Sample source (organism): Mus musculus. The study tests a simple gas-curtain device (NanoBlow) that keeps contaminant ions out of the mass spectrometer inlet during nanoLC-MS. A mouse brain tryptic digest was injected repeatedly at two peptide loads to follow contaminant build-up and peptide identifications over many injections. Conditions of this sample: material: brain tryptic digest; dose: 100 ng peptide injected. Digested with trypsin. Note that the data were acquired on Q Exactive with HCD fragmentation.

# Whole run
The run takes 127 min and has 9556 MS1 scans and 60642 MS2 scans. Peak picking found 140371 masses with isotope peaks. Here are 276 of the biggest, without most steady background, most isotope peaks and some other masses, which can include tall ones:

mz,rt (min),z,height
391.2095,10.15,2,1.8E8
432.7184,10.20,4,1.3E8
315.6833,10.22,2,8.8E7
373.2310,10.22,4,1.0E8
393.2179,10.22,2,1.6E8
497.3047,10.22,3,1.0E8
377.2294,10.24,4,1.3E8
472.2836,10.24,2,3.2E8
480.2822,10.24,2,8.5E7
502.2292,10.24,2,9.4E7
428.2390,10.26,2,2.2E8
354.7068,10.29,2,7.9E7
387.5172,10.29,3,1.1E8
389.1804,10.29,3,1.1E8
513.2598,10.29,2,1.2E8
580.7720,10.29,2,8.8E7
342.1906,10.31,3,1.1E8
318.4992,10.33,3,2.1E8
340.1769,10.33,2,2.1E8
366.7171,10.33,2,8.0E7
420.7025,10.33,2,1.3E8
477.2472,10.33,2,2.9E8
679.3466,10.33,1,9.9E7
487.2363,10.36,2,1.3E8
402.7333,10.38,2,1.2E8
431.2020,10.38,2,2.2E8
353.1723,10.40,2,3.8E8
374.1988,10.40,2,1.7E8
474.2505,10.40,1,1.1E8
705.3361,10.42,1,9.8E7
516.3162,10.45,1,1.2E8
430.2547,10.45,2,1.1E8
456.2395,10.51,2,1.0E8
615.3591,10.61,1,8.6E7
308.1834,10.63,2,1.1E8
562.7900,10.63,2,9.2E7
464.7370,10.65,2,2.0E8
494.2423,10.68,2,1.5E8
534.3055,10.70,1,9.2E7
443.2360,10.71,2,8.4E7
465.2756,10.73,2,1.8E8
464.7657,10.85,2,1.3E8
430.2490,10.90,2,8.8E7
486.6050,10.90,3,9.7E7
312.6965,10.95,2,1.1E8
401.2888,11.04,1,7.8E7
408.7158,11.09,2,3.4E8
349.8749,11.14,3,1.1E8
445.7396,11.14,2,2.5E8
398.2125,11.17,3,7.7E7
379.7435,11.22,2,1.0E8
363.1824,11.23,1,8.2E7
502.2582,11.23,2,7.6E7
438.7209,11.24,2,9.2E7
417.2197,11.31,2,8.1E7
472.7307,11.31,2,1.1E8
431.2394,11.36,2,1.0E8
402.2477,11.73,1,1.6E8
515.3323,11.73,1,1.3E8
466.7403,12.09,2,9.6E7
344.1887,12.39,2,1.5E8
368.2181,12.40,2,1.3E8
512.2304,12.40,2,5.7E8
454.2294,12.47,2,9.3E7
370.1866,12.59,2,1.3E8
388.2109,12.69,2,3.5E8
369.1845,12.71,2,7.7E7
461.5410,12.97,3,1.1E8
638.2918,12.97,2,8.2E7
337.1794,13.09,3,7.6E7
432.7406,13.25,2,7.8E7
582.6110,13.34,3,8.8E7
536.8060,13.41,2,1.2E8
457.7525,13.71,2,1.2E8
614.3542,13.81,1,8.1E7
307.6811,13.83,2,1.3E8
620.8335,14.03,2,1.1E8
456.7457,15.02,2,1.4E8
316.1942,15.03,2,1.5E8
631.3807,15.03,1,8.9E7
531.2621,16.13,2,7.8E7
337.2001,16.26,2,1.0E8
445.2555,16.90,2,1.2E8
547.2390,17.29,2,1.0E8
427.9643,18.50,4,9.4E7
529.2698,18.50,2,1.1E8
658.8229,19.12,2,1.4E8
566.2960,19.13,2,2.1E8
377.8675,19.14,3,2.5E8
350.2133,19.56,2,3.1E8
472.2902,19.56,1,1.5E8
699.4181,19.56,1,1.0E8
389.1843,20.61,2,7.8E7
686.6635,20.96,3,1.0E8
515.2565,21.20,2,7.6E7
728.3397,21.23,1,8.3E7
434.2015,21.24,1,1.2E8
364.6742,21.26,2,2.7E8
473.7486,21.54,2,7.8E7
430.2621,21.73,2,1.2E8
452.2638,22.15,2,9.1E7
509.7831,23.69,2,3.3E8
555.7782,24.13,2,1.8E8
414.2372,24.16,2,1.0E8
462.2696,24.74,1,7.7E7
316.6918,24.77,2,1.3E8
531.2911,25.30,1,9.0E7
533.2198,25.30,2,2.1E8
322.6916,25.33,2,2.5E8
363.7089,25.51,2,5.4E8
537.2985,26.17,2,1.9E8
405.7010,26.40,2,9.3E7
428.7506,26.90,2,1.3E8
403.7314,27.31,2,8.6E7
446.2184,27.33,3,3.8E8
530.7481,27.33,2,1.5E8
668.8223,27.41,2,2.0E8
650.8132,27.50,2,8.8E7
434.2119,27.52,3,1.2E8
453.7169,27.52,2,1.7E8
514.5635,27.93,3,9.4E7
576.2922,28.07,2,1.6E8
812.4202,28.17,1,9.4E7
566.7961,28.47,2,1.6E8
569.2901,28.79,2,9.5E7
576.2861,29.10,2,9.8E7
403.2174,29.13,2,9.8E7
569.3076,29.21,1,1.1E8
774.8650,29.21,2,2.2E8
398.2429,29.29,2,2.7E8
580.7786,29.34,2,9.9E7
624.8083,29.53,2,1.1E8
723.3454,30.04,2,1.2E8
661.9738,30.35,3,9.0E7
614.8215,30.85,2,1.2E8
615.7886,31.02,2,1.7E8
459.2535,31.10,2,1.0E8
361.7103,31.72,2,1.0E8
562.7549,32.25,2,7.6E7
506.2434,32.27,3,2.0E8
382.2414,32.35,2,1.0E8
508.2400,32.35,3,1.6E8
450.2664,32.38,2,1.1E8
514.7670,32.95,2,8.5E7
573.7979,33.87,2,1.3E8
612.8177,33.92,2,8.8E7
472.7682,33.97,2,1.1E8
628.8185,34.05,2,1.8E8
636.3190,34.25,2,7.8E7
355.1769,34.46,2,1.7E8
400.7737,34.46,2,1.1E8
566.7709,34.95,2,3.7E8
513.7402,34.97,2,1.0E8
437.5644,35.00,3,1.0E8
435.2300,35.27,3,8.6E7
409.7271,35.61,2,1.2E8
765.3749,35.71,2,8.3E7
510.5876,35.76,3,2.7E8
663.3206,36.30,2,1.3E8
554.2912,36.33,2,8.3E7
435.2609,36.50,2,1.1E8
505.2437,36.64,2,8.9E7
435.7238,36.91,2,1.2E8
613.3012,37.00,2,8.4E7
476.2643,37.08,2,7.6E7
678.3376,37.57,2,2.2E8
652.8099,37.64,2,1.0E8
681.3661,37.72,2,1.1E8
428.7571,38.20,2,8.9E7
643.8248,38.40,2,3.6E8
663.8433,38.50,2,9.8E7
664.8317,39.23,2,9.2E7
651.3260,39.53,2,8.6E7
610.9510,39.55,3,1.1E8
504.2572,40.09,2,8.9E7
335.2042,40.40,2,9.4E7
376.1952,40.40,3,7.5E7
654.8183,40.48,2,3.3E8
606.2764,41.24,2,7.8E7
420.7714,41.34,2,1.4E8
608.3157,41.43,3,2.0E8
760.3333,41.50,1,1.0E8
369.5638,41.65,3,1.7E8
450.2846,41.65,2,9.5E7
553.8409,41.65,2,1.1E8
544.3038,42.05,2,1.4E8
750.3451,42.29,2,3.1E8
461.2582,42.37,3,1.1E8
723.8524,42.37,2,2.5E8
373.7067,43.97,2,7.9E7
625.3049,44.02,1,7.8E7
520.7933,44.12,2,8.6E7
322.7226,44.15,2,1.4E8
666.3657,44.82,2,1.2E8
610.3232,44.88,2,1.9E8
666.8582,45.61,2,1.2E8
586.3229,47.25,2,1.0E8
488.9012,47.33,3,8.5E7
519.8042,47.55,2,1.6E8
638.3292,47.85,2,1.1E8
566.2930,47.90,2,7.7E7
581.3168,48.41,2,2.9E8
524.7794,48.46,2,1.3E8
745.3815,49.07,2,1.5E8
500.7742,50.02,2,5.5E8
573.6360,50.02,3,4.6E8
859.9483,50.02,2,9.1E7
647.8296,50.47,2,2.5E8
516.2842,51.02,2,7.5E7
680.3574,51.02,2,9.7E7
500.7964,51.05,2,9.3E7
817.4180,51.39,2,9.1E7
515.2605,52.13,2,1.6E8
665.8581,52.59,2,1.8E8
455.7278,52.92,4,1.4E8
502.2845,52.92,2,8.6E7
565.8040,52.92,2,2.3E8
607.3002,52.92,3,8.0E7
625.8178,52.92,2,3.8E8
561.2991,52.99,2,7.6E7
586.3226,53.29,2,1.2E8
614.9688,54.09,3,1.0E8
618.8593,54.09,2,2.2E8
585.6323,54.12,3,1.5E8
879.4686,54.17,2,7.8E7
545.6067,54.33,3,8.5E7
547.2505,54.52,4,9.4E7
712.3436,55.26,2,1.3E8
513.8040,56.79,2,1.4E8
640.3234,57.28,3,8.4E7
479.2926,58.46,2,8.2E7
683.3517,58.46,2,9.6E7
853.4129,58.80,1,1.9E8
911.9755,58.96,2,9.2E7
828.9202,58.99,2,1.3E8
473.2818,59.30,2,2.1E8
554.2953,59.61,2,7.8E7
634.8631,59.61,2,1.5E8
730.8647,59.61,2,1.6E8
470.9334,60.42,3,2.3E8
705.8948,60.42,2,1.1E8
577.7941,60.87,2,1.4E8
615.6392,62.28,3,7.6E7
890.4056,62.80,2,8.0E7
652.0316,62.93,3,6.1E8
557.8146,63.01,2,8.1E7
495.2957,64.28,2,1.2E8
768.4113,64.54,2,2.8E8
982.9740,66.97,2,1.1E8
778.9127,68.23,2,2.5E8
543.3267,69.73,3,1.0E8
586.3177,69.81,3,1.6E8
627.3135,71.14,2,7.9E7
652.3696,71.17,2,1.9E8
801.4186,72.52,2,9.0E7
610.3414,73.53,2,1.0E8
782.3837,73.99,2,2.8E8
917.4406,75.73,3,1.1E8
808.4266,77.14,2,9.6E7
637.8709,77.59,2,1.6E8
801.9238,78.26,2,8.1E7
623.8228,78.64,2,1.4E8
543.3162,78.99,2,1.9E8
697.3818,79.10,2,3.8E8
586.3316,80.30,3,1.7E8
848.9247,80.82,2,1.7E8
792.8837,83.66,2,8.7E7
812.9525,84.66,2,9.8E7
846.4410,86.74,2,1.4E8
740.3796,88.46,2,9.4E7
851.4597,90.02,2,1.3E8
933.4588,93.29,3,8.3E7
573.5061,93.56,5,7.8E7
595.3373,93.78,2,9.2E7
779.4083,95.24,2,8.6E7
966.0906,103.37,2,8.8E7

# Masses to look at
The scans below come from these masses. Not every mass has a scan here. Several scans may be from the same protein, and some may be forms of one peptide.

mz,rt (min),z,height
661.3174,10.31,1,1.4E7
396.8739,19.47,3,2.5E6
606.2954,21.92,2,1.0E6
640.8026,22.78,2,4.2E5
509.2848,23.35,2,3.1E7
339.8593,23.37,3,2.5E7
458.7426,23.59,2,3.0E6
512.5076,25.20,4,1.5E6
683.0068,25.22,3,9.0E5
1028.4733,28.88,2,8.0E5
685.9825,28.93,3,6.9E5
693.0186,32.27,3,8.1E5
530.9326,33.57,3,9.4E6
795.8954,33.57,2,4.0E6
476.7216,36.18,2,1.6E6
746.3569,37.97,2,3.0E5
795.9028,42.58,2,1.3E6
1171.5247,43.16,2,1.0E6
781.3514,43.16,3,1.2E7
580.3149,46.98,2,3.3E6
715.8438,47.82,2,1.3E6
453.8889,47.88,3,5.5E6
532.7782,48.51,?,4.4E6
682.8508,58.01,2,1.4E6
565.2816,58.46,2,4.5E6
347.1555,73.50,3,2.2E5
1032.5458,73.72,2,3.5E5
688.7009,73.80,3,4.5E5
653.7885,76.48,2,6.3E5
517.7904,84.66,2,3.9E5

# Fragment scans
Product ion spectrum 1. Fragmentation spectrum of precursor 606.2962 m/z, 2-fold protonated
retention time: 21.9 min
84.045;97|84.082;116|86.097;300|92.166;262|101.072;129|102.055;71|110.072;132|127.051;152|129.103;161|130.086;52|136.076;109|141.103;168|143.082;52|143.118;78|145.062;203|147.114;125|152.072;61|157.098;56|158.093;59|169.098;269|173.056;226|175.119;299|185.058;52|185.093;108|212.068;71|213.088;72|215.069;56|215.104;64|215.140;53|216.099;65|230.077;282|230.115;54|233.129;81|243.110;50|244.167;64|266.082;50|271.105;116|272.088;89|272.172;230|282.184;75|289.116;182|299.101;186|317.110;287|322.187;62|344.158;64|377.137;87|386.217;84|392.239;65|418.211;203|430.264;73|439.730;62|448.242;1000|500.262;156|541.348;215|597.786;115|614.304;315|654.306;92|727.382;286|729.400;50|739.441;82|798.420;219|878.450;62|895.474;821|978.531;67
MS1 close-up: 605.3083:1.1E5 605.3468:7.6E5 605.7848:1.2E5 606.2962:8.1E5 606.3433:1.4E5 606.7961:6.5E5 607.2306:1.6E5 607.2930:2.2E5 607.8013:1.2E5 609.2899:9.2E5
Putative IDs: {"N[Deamidated]GGSPALNNNPR": 0.98}
Ion assignments: {"86.097": "imm(L/I)", "141.103": "int(PA-CO)", "145.062": "a2", "157.098": "int(SP-CO)", "158.093": "y1-NH3", "169.098": "int(PA)", "173.056": "b2", "175.119": "y1", "185.093": "int(SP)", "212.068": "b3-H2O", "230.077": "b3", "272.172": "y2", "282.184": "int(PAL)", "289.116": "a4", "299.101": "b4-H2O", "317.110": "b4", "386.217": "y3", "439.730": "y8-NH3^2", "448.242": "y8^2", "500.262": "y4", "597.786": "precursor-NH3^2", "614.304": "y5", "727.382": "y6", "798.420": "y7", "878.450": "y8-NH3", "895.474": "y8"}

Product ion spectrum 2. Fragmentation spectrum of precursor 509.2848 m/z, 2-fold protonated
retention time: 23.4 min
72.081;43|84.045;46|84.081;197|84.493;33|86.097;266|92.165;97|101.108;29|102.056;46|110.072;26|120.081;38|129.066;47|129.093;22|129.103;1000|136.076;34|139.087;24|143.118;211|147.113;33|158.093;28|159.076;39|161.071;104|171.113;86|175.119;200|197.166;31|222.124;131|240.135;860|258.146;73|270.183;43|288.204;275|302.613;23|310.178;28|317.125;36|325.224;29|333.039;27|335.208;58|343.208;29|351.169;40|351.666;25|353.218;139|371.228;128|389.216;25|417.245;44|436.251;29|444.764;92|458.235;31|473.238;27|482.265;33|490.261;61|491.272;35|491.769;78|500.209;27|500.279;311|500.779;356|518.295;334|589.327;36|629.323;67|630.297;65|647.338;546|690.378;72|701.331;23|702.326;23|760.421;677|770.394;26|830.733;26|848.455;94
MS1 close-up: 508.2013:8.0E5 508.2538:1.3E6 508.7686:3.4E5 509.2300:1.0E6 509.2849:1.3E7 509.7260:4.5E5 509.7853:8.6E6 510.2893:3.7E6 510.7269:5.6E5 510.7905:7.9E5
Putative IDs: {"EKIETELR": 0.90}
Ion assignments: {"84.045": "imm(E-H2O)", "84.081": "imm(K-NH3)", "86.097": "imm(L/I)", "101.108": "imm(K)", "102.056": "a1", "158.093": "y1-NH3", "175.119": "y1", "240.135": "b2-H2O", "258.146": "b2", "288.204": "y2", "353.218": "b3-H2O", "371.228": "b3", "417.245": "y3", "436.251": "y7-NH3^2", "444.764": "y7^2", "482.265": "b4-H2O", "500.279": "b4", "518.295": "y4", "629.323": "y5-H2O", "647.338": "y5", "760.421": "y6"}

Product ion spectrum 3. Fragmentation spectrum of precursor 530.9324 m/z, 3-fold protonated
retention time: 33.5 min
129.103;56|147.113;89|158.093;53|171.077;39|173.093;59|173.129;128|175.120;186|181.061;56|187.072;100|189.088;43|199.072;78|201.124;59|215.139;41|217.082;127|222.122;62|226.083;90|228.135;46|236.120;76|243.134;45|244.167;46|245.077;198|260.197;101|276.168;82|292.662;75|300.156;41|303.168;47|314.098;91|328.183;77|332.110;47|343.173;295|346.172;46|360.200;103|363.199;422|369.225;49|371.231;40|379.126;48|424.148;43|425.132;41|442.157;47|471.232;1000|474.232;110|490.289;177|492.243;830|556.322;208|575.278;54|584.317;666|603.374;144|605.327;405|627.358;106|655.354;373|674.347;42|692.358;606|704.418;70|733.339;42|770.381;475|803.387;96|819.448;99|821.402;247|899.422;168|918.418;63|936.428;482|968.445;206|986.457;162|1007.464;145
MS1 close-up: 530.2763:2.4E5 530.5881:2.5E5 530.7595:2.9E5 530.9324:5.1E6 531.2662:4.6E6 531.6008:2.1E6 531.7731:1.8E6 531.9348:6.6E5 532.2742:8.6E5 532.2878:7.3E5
Putative IDs: {"RADQLADESLESTR": 0.99}
Ion assignments: {"158.093": "y1-NH3", "171.077": "int(ST-H2O)", "173.129": "int(SL-CO)", "175.120": "y1", "187.072": "int(AD)", "189.088": "int(ST)", "199.072": "int(ES-H2O)", "201.124": "int(SL)", "215.139": "int(LE-CO)", "217.082": "int(ES)", "236.120": "b4^2", "243.134": "int(LE)", "245.077": "int(DE)", "276.168": "y2", "292.662": "b5^2", "300.156": "int(LAD)", "303.168": "y5^2", "314.098": "int(DES-H2O)", "328.183": "b6^2", "332.110": "int(DES)", "343.173": "b3", "346.172": "y3-NH3", "363.199": "y3", "471.232": "b4", "474.232": "y4-H2O", "492.243": "y4", "556.322": "a5", "584.317": "b5", "605.327": "y5", "627.358": "a6", "655.354": "b6", "674.347": "y6-H2O", "692.358": "y6", "770.381": "b7", "803.387": "y7-H2O", "821.402": "y7", "899.422": "b8", "918.418": "y8-H2O", "936.428": "y8", "968.445": "b9-H2O", "986.457": "b9", "1007.464": "y9"}

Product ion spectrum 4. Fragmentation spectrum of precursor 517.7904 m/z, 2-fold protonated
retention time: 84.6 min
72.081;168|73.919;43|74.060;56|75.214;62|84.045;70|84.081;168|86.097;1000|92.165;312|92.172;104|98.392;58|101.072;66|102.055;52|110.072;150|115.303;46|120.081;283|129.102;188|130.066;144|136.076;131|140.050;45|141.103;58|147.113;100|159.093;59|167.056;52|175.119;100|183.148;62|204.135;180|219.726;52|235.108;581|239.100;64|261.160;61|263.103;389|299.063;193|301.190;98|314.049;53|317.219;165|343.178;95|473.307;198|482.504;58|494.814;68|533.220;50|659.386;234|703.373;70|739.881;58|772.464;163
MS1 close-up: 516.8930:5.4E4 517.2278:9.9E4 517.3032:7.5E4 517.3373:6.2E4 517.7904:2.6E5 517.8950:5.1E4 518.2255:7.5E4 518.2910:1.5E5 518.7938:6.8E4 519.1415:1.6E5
Putative IDs: {"DFIWGVIGK": 0.99}
Ion assignments: {"72.081": "imm(V)", "84.081": "imm(K-NH3)", "86.097": "imm(L/I)", "120.081": "imm(F)", "129.102": "y1-H2O", "147.113": "y1", "159.093": "imm(W)", "204.135": "y2", "235.108": "a2", "261.160": "int(FI)", "263.103": "b2", "317.219": "y3", "343.178": "int(WGV)", "473.307": "y5", "659.386": "y6", "772.464": "y7"}

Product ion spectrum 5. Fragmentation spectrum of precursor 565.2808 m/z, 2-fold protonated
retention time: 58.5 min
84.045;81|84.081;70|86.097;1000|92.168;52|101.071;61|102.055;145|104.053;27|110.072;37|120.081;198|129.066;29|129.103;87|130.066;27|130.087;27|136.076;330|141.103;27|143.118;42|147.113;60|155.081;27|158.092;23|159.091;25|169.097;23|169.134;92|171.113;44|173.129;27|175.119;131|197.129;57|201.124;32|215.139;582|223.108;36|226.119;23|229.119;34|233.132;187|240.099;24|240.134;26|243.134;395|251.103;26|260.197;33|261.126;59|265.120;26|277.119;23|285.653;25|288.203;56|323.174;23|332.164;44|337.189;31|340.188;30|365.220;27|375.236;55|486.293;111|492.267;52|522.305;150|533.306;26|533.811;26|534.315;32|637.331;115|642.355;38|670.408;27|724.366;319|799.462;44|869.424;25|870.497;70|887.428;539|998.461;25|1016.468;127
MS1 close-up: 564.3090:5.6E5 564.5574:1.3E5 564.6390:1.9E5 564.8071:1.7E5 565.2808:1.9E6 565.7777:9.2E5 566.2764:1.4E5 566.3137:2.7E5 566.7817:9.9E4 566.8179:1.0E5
Putative IDs: {"LEYSDFSIR": 0.99}
Ion assignments: {"84.045": "imm(E-H2O)", "86.097": "imm(L/I)", "102.055": "imm(E)", "120.081": "imm(F)", "136.076": "imm(Y)", "158.092": "y1-NH3", "173.129": "int(SI-CO)", "175.119": "y1", "201.124": "int(SI)", "215.139": "a2", "223.108": "int(YS-CO)", "243.134": "b2", "251.103": "int(YS)", "288.203": "y2", "375.236": "y3", "522.305": "y4", "637.331": "y5", "724.366": "y6", "869.424": "y7-H2O", "887.428": "y7", "998.461": "y8-H2O", "1016.468": "y8"}
Looks chimeric with: M[Oxidation]IAEAIPELK [z=2] - y1 147.113, y2 260.197, b2 261.126, b3 332.164, y4 486.293, y7 799.462, y8 870.497

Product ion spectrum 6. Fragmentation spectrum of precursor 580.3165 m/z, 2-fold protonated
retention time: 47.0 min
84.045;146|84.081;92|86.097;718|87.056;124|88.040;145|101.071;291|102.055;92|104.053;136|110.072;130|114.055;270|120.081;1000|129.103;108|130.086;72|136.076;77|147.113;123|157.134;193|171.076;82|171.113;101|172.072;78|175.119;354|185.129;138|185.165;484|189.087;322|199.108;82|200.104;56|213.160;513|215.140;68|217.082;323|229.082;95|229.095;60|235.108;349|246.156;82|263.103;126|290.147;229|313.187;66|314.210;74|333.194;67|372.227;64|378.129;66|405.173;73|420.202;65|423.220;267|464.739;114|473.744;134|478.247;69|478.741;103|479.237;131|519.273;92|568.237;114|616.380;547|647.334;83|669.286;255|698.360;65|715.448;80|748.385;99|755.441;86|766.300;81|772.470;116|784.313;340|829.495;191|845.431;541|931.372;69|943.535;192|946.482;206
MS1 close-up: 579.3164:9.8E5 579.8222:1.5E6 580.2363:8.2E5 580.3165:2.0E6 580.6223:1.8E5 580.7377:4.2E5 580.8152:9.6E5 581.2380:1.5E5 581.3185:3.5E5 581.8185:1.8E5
Putative IDs: {"SENGGVGSLLAR": 0.90}
Ion assignments: {"84.045": "imm(E-H2O)", "86.097": "imm(L/I)", "87.056": "imm(N)", "102.055": "imm(E)", "175.119": "y1", "189.087": "a2", "217.082": "b2", "229.095": "int(NGG)", "246.156": "y2", "314.210": "int(SLL)", "616.380": "y6", "715.448": "y7", "755.441": "y8-NH3", "772.470": "y8", "829.495": "y9", "943.535": "y10"}

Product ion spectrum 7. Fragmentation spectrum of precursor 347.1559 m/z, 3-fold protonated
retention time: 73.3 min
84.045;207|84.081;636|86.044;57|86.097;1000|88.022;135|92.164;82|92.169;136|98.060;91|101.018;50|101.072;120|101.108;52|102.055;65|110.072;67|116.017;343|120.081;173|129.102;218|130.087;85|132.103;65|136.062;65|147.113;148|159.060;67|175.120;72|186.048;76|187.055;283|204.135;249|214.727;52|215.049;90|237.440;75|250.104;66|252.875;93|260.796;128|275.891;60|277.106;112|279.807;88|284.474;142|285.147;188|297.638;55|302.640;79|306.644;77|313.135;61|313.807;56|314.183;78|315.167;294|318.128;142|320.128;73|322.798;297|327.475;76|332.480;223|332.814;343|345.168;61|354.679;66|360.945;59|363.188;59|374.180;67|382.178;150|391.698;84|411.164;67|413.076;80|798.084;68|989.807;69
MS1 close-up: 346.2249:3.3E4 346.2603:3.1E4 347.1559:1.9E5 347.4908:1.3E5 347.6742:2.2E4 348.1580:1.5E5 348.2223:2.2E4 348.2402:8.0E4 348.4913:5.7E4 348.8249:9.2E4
Putative IDs: no reliable match

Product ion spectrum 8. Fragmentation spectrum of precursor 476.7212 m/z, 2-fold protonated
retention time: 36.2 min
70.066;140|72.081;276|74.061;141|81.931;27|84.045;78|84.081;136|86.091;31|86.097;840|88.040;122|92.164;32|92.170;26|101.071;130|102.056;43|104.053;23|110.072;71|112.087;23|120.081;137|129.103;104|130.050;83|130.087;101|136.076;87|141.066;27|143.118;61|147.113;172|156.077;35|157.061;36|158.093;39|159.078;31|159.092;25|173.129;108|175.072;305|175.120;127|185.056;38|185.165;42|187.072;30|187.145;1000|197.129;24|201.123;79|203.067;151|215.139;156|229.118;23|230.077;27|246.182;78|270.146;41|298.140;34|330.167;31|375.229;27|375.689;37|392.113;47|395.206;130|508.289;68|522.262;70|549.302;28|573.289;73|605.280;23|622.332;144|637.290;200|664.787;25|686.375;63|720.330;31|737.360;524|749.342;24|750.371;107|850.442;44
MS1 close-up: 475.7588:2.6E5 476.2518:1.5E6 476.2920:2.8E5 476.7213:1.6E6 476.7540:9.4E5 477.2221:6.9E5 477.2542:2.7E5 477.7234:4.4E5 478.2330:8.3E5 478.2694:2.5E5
Putative IDs: {"DSLDM[Oxidation]EVK": 0.99}
Ion assignments: {"72.081": "imm(V)", "84.045": "imm(E-H2O)", "84.081": "imm(K-NH3)", "86.097": "imm(L/I)", "88.040": "a1", "102.056": "imm(E)", "104.053": "imm(M)", "129.103": "y1-H2O", "130.087": "y1-NH3", "147.113": "y1", "175.072": "a2", "185.056": "b2-H2O", "203.067": "b2", "246.182": "y2", "298.140": "b3-H2O", "375.229": "y3", "375.689": "y6^2", "392.113": "int(DM[Oxidation]E)", "522.262": "y4", "573.289": "y5-CH4SO", "637.290": "y5", "686.375": "y6-CH4SO", "750.371": "y6"}
Looks chimeric with: TLDNLGYR [z=2] - y1 175.120, b2 215.139, b3 330.167, y3 395.206, y4 508.289, y5 622.332, y6 737.360, y7 850.442

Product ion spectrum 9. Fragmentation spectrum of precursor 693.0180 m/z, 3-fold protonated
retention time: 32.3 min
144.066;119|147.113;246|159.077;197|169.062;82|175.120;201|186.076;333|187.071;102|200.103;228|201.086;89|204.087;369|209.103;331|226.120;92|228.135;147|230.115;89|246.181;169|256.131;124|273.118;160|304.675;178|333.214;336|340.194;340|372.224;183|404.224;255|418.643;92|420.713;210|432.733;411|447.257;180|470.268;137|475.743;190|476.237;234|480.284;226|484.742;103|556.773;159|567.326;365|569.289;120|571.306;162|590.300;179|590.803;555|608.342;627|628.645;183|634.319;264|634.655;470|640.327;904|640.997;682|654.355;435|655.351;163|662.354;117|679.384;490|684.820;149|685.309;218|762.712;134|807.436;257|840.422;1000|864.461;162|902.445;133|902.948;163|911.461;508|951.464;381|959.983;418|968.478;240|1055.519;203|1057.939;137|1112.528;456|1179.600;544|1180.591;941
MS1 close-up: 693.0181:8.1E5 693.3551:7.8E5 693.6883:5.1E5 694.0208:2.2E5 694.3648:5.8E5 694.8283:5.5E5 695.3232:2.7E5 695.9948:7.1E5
Putative IDs: {"SAPPTLAQAQGSQGESPHSVK": 0.99}
Ion assignments: {"147.113": "y1", "159.077": "b2", "228.135": "a3", "246.181": "y2", "256.131": "b3", "273.118": "int(QGS)", "333.214": "y3", "420.713": "y8^2", "470.268": "y4", "475.743": "y9-H2O^2", "476.237": "y9-NH3^2", "480.284": "int(PPTLA)", "484.742": "y9^2", "556.773": "y11^2", "567.326": "y5", "608.342": "int(PPTLAQ)", "640.327": "y19^3", "654.355": "y6", "840.422": "y8", "902.445": "y18-H2O^2", "902.948": "y18-NH3^2", "911.461": "y18^2", "951.464": "y9-NH3", "959.983": "y19^2", "968.478": "y9", "1055.519": "y10", "1112.528": "y11"}

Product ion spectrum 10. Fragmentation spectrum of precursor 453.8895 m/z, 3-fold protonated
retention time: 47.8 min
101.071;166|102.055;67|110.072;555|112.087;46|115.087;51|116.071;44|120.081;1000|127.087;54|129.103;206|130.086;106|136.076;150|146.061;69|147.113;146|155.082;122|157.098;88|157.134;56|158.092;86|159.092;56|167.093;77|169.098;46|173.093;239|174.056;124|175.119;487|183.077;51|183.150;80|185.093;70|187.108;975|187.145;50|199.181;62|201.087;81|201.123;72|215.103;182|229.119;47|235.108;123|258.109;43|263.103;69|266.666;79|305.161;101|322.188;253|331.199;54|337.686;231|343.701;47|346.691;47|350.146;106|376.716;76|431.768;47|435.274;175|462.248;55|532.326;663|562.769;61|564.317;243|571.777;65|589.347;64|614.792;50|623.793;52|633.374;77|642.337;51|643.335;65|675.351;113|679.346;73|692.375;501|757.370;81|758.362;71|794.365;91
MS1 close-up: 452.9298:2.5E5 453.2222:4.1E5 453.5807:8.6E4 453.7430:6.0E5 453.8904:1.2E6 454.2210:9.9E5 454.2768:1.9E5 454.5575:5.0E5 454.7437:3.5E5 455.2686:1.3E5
Putative IDs: not identified

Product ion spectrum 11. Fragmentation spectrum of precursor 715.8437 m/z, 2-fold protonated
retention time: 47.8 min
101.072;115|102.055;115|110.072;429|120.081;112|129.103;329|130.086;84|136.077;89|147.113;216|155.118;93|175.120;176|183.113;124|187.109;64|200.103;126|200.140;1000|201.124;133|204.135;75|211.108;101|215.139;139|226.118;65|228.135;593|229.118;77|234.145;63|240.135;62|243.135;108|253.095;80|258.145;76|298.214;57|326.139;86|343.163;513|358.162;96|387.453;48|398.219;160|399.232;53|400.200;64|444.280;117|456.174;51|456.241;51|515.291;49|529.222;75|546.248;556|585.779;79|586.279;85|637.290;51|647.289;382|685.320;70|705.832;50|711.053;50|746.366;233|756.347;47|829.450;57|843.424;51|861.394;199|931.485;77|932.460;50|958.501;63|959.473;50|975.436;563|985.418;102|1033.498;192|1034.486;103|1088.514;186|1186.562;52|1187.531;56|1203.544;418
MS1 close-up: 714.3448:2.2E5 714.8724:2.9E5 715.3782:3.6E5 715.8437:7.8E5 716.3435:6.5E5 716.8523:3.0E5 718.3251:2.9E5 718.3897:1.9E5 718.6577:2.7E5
Putative IDs: {"NIDINDVTPNC[Carbamidomethyl]R": 0.99}
Ion assignments: {"175.120": "y1", "183.113": "int(VT-H2O)", "200.140": "a2", "201.124": "int(VT)", "211.108": "b2-NH3", "228.135": "b2", "229.118": "int(ID)", "326.139": "b3-NH3", "343.163": "b3", "529.222": "y4-NH3", "546.248": "y4", "647.289": "y5", "685.320": "b6", "746.366": "y6", "861.394": "y7", "975.436": "y8", "1088.514": "y9", "1203.544": "y10"}

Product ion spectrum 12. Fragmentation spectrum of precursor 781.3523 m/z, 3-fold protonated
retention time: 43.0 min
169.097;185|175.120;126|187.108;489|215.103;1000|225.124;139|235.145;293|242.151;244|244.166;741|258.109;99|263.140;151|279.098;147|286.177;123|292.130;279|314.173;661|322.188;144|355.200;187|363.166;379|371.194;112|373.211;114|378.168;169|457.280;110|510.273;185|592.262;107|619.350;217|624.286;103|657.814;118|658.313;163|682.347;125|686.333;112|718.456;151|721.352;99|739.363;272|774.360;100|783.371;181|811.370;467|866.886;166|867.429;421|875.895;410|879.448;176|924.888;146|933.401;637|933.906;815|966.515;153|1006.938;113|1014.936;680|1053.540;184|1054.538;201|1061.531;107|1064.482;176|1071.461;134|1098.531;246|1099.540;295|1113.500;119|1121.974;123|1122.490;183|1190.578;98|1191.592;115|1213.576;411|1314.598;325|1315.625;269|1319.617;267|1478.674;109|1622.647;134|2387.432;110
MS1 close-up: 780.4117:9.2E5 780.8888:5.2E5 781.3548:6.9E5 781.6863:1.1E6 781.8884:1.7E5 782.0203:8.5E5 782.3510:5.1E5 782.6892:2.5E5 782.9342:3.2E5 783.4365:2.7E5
Putative IDs: {"VDVYDEGSYTC[Carbamidomethyl]SVQTQHEPK": 0.99}
Ion assignments: {"187.108": "y3^2", "215.103": "b2", "235.145": "int(VY-CO)", "244.166": "y2", "263.140": "int(VY)", "279.098": "int(YD)", "286.177": "a3", "314.173": "b3", "355.200": "y3-H2O", "373.211": "y3", "378.168": "int(DVY)", "510.273": "y4", "592.262": "b5", "657.814": "y11^2", "658.313": "y11^2 iso1", "721.352": "y6-H2O", "739.363": "y6", "811.370": "y14^2", "866.886": "y15-H2O^2", "867.429": "y7", "875.895": "y15^2", "924.888": "y16-NH3^2", "933.401": "y16^2", "933.906": "y16^2 iso1", "966.515": "y8", "1014.936": "y17^2", "1053.540": "y9", "1054.538": "y9 iso1", "1064.482": "y18^2", "1121.974": "y19^2", "1213.576": "y10", "1314.598": "y11"}

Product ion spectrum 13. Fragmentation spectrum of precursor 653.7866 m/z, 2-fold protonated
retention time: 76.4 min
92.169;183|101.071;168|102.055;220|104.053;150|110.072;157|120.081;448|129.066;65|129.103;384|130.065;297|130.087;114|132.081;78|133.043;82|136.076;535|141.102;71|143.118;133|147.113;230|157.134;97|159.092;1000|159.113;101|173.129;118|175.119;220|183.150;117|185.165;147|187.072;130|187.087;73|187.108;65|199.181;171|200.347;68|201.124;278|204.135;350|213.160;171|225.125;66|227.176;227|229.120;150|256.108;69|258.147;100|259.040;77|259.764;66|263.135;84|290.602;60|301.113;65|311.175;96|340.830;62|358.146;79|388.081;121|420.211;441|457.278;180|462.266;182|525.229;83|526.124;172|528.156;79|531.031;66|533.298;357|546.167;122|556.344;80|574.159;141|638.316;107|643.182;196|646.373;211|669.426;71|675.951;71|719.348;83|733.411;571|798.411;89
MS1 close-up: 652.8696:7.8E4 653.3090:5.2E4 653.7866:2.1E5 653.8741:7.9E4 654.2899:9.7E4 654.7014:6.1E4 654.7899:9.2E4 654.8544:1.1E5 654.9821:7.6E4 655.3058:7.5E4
Putative IDs: {"C[Pyro-carbamidomethyl]DEWSIISEGK": 0.75, "other": 0.25}
Ion assignments: {"102.055": "imm(E)", "129.103": "y1-H2O", "130.087": "y1-NH3", "147.113": "y1", "159.092": "imm(W)", "187.108": "y2-NH3", "204.135": "y2", "258.147": "y5-H2O^2", "259.040": "b2", "388.081": "b3", "420.211": "y4", "533.298": "y5", "546.167": "a4", "574.159": "b4", "643.182": "b5-H2O", "646.373": "y6", "733.411": "y7"}

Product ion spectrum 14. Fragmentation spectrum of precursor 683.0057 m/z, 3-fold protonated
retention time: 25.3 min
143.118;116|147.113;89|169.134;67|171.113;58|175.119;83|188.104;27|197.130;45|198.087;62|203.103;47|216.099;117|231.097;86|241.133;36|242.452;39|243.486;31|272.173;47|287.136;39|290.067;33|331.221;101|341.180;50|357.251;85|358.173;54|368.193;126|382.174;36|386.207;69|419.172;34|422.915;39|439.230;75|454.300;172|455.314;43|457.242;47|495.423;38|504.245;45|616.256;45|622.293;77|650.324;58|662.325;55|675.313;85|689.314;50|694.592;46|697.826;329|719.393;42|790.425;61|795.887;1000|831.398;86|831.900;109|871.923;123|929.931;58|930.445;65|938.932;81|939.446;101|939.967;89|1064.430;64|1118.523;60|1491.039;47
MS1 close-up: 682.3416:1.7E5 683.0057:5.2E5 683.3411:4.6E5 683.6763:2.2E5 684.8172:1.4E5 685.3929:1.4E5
Putative IDs: {"AVNTAPVPGQTPHDESDRR": 0.90}
Ion assignments: {"143.118": "a2", "169.134": "int(PV-CO)", "171.113": "b2", "175.119": "y1", "188.104": "int(NT-CO)", "197.130": "int(PV)", "198.087": "int(NT-H2O)", "216.099": "int(NT)", "287.136": "int(NTA)", "331.221": "y2", "368.193": "b4-H2O", "386.207": "b4", "439.230": "b5-H2O", "457.242": "b5", "662.325": "y5", "689.314": "y12-NH3^2", "697.826": "y12^2", "795.887": "y14^2", "831.398": "y15^2", "831.900": "y15^2 iso1", "930.445": "y17-NH3^2"}

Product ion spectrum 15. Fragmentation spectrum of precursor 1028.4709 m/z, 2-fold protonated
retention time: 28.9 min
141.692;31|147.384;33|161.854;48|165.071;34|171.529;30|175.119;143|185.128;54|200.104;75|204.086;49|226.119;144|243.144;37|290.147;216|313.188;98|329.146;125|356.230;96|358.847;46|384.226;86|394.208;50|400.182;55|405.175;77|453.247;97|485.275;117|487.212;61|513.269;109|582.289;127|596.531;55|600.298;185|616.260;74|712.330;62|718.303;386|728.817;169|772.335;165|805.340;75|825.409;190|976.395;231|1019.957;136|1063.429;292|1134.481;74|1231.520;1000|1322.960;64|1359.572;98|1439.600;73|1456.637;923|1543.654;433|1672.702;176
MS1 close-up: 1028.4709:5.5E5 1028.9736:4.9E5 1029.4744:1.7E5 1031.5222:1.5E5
Putative IDs: {"LAAGAESPQPASGNSPSEDDR": 0.99}
Ion assignments: {"175.119": "y1", "185.128": "b2", "200.104": "int(AAG)", "226.119": "int(PQ)", "290.147": "y2", "313.188": "b4", "329.146": "int(AGAE)", "356.230": "a5", "384.226": "b5", "394.208": "int(PQPA)", "405.175": "y3", "485.275": "a6", "513.269": "b6", "582.289": "b7-H2O", "600.298": "b7", "616.260": "y12^2", "718.303": "y6", "728.817": "y14^2", "772.335": "y15^2", "805.340": "y7", "825.409": "b9", "976.395": "y9", "1019.957": "precursor-NH3^2", "1063.429": "y10", "1134.481": "y11", "1231.520": "y12", "1359.572": "y13", "1439.600": "y14-NH3", "1456.637": "y14", "1543.654": "y15", "1672.702": "y16"}

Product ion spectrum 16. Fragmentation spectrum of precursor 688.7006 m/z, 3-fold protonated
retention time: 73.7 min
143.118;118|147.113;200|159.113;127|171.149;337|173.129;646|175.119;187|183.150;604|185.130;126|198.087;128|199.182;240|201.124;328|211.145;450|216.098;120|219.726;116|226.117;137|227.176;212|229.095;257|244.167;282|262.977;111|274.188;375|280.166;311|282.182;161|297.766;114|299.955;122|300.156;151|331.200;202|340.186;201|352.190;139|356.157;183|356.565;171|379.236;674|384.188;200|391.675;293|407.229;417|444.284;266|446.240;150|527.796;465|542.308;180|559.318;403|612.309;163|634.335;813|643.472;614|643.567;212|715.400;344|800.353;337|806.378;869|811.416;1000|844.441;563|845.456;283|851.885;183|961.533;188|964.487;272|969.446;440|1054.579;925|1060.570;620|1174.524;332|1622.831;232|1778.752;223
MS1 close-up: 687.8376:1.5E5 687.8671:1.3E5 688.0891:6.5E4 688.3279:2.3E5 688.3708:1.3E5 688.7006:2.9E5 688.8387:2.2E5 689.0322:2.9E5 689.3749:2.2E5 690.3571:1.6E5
Putative IDs: {"AAENGAQSAPLPLEGVDISPK": 0.90}
Ion assignments: {"147.113": "y1", "244.167": "y2", "282.182": "int(APL)", "300.156": "int(LEG)", "331.200": "y3", "340.186": "int(PLE)", "379.236": "int(APLP)", "384.188": "int(QSAP)", "444.284": "y4", "527.796": "y10^2", "559.318": "y5", "715.400": "y7", "800.353": "b9", "844.441": "y8", "1054.579": "y10"}

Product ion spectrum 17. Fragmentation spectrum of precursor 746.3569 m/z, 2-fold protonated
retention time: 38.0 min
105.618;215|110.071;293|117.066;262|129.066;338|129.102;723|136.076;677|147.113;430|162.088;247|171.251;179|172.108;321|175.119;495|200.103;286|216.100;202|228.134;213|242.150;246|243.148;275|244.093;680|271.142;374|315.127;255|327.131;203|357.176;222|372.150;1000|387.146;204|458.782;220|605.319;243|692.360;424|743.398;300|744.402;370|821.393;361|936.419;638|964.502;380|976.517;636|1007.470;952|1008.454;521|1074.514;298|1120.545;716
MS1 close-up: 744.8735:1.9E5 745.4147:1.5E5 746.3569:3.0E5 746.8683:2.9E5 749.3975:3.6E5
Compared with scan 3, the neutral mass is about 99.08 Da lighter. Shared peaks include scan 3's y1, y5, y6, y7, y8 and y9. Moved by the same mass: scan 3's b3 to 244.093 (b2 here), b4 to 372.150 (b3 here).
Putative IDs: {"[Carbamidomethyl]-ADQLADESLESTR": 0.85, "other": 0.15}
Ion assignments: {"129.066": "b1", "175.119": "y1", "216.100": "a2", "242.150": "int(QL)", "244.093": "b2", "357.176": "int(DQL)", "372.150": "b3", "605.319": "y5", "692.360": "y6", "821.393": "y7", "936.419": "y8", "1007.470": "y9", "1120.545": "y10"}

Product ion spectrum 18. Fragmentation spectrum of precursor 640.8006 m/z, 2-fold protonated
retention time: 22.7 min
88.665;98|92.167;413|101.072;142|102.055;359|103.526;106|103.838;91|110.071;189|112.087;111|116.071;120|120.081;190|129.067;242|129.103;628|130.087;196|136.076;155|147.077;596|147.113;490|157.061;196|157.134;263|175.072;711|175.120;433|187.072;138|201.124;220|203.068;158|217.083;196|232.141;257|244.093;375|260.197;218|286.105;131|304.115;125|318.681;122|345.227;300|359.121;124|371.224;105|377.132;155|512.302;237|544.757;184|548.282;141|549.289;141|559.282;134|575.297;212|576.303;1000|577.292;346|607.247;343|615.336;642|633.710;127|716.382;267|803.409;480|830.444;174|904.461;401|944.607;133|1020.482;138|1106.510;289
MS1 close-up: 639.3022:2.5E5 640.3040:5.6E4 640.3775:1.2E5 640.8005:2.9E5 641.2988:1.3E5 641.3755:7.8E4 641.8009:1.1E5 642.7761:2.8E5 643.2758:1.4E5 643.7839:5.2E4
Putative IDs: {"SSSDTSTPEELK": 0.99}
Ion assignments: {"102.055": "imm(E)", "129.103": "y1-H2O", "130.087": "y1-NH3", "147.077": "a2", "147.113": "y1", "157.061": "b2-H2O", "175.072": "b2", "244.093": "b3-H2O", "260.197": "y2", "286.105": "int(SDT-H2O)", "304.115": "int(SDT)", "359.121": "b4-H2O", "377.132": "b4", "544.757": "y10-H2O^2", "615.336": "y5", "716.382": "y6", "803.409": "y7", "904.461": "y8", "1106.510": "y10"}

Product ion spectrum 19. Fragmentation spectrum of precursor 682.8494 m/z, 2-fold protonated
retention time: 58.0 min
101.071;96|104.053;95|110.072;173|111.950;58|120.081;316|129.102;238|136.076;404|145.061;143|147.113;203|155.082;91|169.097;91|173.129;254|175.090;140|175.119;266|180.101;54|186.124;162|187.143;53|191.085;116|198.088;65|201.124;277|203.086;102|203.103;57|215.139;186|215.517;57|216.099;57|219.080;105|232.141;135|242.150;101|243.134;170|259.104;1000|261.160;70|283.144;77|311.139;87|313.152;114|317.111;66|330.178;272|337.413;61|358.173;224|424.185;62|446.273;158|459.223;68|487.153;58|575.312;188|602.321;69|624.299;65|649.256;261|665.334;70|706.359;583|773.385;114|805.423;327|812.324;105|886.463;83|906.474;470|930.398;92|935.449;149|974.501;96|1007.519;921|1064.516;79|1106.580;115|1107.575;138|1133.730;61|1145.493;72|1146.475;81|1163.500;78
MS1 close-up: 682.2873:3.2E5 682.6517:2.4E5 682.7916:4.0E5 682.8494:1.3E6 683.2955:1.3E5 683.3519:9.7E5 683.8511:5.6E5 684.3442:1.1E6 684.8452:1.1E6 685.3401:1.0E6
Putative IDs: {"SGNVTTVMETIGR": 0.99}
Ion assignments: {"104.053": "imm(M)", "145.061": "b2", "173.129": "int(VT-CO)", "175.119": "y1", "187.143": "int(TI-CO)", "201.124": "int(VT)", "203.103": "int(TT)", "215.139": "int(TI)", "232.141": "y2", "259.104": "b3", "330.178": "a4", "358.173": "b4", "446.273": "y4", "459.223": "b5", "575.312": "y5", "706.359": "y6", "805.423": "y7", "906.474": "y8", "1007.519": "y9", "1106.580": "y10", "1107.575": "y10 iso1"}

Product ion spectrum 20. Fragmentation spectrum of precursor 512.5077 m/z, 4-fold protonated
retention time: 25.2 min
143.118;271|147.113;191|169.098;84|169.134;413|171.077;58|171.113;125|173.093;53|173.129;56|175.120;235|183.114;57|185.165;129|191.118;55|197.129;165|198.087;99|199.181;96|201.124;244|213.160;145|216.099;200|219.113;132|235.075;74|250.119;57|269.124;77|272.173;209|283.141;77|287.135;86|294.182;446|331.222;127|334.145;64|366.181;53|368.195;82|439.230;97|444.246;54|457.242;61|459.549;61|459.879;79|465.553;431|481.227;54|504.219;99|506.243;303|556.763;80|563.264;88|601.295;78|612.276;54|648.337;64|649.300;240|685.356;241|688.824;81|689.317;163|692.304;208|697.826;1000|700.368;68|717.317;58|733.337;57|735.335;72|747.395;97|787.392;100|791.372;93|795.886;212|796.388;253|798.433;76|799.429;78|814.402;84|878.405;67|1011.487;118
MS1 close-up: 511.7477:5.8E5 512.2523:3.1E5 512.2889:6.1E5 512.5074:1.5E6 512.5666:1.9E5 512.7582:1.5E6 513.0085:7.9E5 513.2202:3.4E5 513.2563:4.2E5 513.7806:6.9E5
Same neutral mass as scan 14, in a different charge state and at about the same time. The peaks in common include that scan's b2, b5, y1, y2, y12^2 and y14^2.
Putative IDs: {"AVNTAPVPGQTPHDESDRR": 0.90}
Ion assignments: {"143.118": "a2", "171.113": "b2", "175.120": "y1", "269.124": "int(NTA-H2O)", "283.141": "int(PGQ)", "287.135": "int(NTA)", "294.182": "int(PVP)", "331.222": "y2", "368.195": "b4-H2O", "439.230": "b5-H2O", "457.242": "b5", "465.553": "y12^3", "556.763": "y9^2", "612.276": "y10-NH3^2", "649.300": "y11^2", "688.824": "y12-H2O^2", "689.317": "y12-NH3^2", "697.826": "y12^2", "795.886": "y14^2", "796.388": "y14^2 iso1"}

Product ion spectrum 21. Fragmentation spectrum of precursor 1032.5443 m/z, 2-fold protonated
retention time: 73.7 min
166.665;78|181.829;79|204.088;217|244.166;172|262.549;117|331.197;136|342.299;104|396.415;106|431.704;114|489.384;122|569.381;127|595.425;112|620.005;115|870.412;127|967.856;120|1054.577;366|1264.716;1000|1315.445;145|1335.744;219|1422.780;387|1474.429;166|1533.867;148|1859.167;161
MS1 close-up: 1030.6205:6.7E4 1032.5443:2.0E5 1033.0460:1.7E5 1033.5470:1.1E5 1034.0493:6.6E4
Same neutral mass as scan 16, in a different charge state and at about the same time. Shared peaks include scan 16's y2, y3 and y10.
Putative IDs: {"AAENGAQSAPLPLEGVDISPK": 0.90}
Ion assignments: {"244.166": "y2", "331.197": "y3", "1054.577": "y10", "1264.716": "y12", "1335.744": "y13", "1422.780": "y14"}

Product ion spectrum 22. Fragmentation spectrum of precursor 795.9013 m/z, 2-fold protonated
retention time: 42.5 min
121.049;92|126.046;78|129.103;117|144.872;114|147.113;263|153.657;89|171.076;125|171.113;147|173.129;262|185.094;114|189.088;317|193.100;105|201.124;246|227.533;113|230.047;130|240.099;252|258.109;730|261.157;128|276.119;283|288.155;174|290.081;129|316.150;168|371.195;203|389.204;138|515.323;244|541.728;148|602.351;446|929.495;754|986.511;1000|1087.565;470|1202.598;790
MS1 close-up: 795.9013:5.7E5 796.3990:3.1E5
Putative IDs: {"STSIDTGPTESPASLK": 0.99}
Ion assignments: {"129.103": "y1-H2O", "147.113": "y1", "171.076": "b2-H2O", "173.129": "int(SI-CO)", "185.094": "int(SP)", "189.088": "b2", "201.124": "int(SI)", "258.109": "b3-H2O", "276.119": "b3", "316.150": "int(SID)", "371.195": "b4-H2O", "389.204": "b4", "515.323": "y5", "602.351": "y6", "929.495": "y9", "986.511": "y10", "1087.565": "y11", "1202.598": "y12"}

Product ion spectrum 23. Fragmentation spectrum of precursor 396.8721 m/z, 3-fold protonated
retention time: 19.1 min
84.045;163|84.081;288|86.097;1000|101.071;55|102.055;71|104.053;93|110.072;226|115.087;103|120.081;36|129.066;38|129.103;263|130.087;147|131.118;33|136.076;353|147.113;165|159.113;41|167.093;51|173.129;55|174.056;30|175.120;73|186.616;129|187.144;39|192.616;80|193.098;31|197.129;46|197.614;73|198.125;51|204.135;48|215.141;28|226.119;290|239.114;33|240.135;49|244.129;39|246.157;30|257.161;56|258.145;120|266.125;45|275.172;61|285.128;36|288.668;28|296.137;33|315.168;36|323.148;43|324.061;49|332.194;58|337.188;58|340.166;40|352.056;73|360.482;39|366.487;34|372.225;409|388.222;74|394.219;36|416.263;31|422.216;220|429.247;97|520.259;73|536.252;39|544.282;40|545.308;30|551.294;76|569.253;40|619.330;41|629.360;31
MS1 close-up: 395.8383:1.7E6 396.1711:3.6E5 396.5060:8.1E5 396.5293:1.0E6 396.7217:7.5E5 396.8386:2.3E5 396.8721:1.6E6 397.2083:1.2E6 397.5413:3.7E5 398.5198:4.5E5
Putative IDs: {"TTRPTDGQGQK": 0.85, "other": 0.15}
Ion assignments: {"84.045": "imm(Q-NH3)", "84.081": "imm(K-NH3)", "101.071": "imm(Q)", "129.103": "y1-H2O", "130.087": "y1-NH3", "147.113": "y1", "257.161": "y2-H2O", "258.145": "y2-NH3", "275.172": "y2", "315.168": "y3-NH3", "332.194": "y3", "544.282": "y10^2"}

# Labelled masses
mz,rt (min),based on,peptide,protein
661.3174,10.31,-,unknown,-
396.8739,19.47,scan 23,TTRPTDGQGQK,-
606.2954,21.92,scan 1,N[Deamidated]GGSPALNNNPR,Plpp3
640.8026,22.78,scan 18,SSSDTSTPEELK,Btbd8
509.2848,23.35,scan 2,EKIETELR,Ywhaz
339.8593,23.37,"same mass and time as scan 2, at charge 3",EKIETELR,Ywhaz
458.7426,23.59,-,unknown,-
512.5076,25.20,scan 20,AVNTAPVPGQTPHDESDRR,Syt7 (or a close relative)
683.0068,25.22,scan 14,AVNTAPVPGQTPHDESDRR,Syt7 (or a close relative)
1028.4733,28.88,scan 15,LAAGAESPQPASGNSPSEDDR,Prkce
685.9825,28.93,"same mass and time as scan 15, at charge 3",LAAGAESPQPASGNSPSEDDR,Prkce
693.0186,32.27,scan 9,SAPPTLAQAQGSQGESPHSVK,Btbd8
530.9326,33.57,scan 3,RADQLADESLESTR,Snap25
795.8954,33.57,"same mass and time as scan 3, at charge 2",RADQLADESLESTR,Snap25
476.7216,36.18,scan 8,DSLDM[Oxidation]EVK,Sh3gl2
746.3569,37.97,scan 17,[Carbamidomethyl]-ADQLADESLESTR,Snap25
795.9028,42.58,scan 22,STSIDTGPTESPASLK,Itsn1
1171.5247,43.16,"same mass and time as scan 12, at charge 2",VDVYDEGSYTC[Carbamidomethyl]SVQTQHEPK,Lsamp
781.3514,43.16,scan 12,VDVYDEGSYTC[Carbamidomethyl]SVQTQHEPK,Lsamp
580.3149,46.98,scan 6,SENGGVGSLLAR,Sgip1
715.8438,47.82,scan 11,NIDINDVTPNC[Carbamidomethyl]R,Psmc5
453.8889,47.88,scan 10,unknown,-
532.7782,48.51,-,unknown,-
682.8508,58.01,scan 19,SGNVTTVMETIGR,Acad9
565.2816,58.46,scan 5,LEYSDFSIR,Acyp2
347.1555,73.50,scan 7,unknown,-
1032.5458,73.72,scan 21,AAENGAQSAPLPLEGVDISPK,Fkbp4
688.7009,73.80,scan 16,AAENGAQSAPLPLEGVDISPK,Fkbp4
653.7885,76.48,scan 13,C[Pyro-carbamidomethyl]DEWSIISEGK (uncertain),"Tf, if the peptide is right"
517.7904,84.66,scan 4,DFIWGVIGK,Prkce

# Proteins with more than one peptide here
- Scans 3 and 17: 2 peptides of Synaptosomal-associated protein 25 (Snap25, P60879). These scans cover residues 17-30 of its 206 residues.
- Scans 4 and 15: 2 peptides of Protein kinase C epsilon type (Prkce, P16054). These scans cover residues 188-196 and 323-343 of its 737 residues.
- Scans 9 and 18: 2 peptides of BTB/POZ domain-containing protein 8 (Btbd8, D3YUB6). These scans cover residues 837-857 and 1260-1271 of its 1751 residues.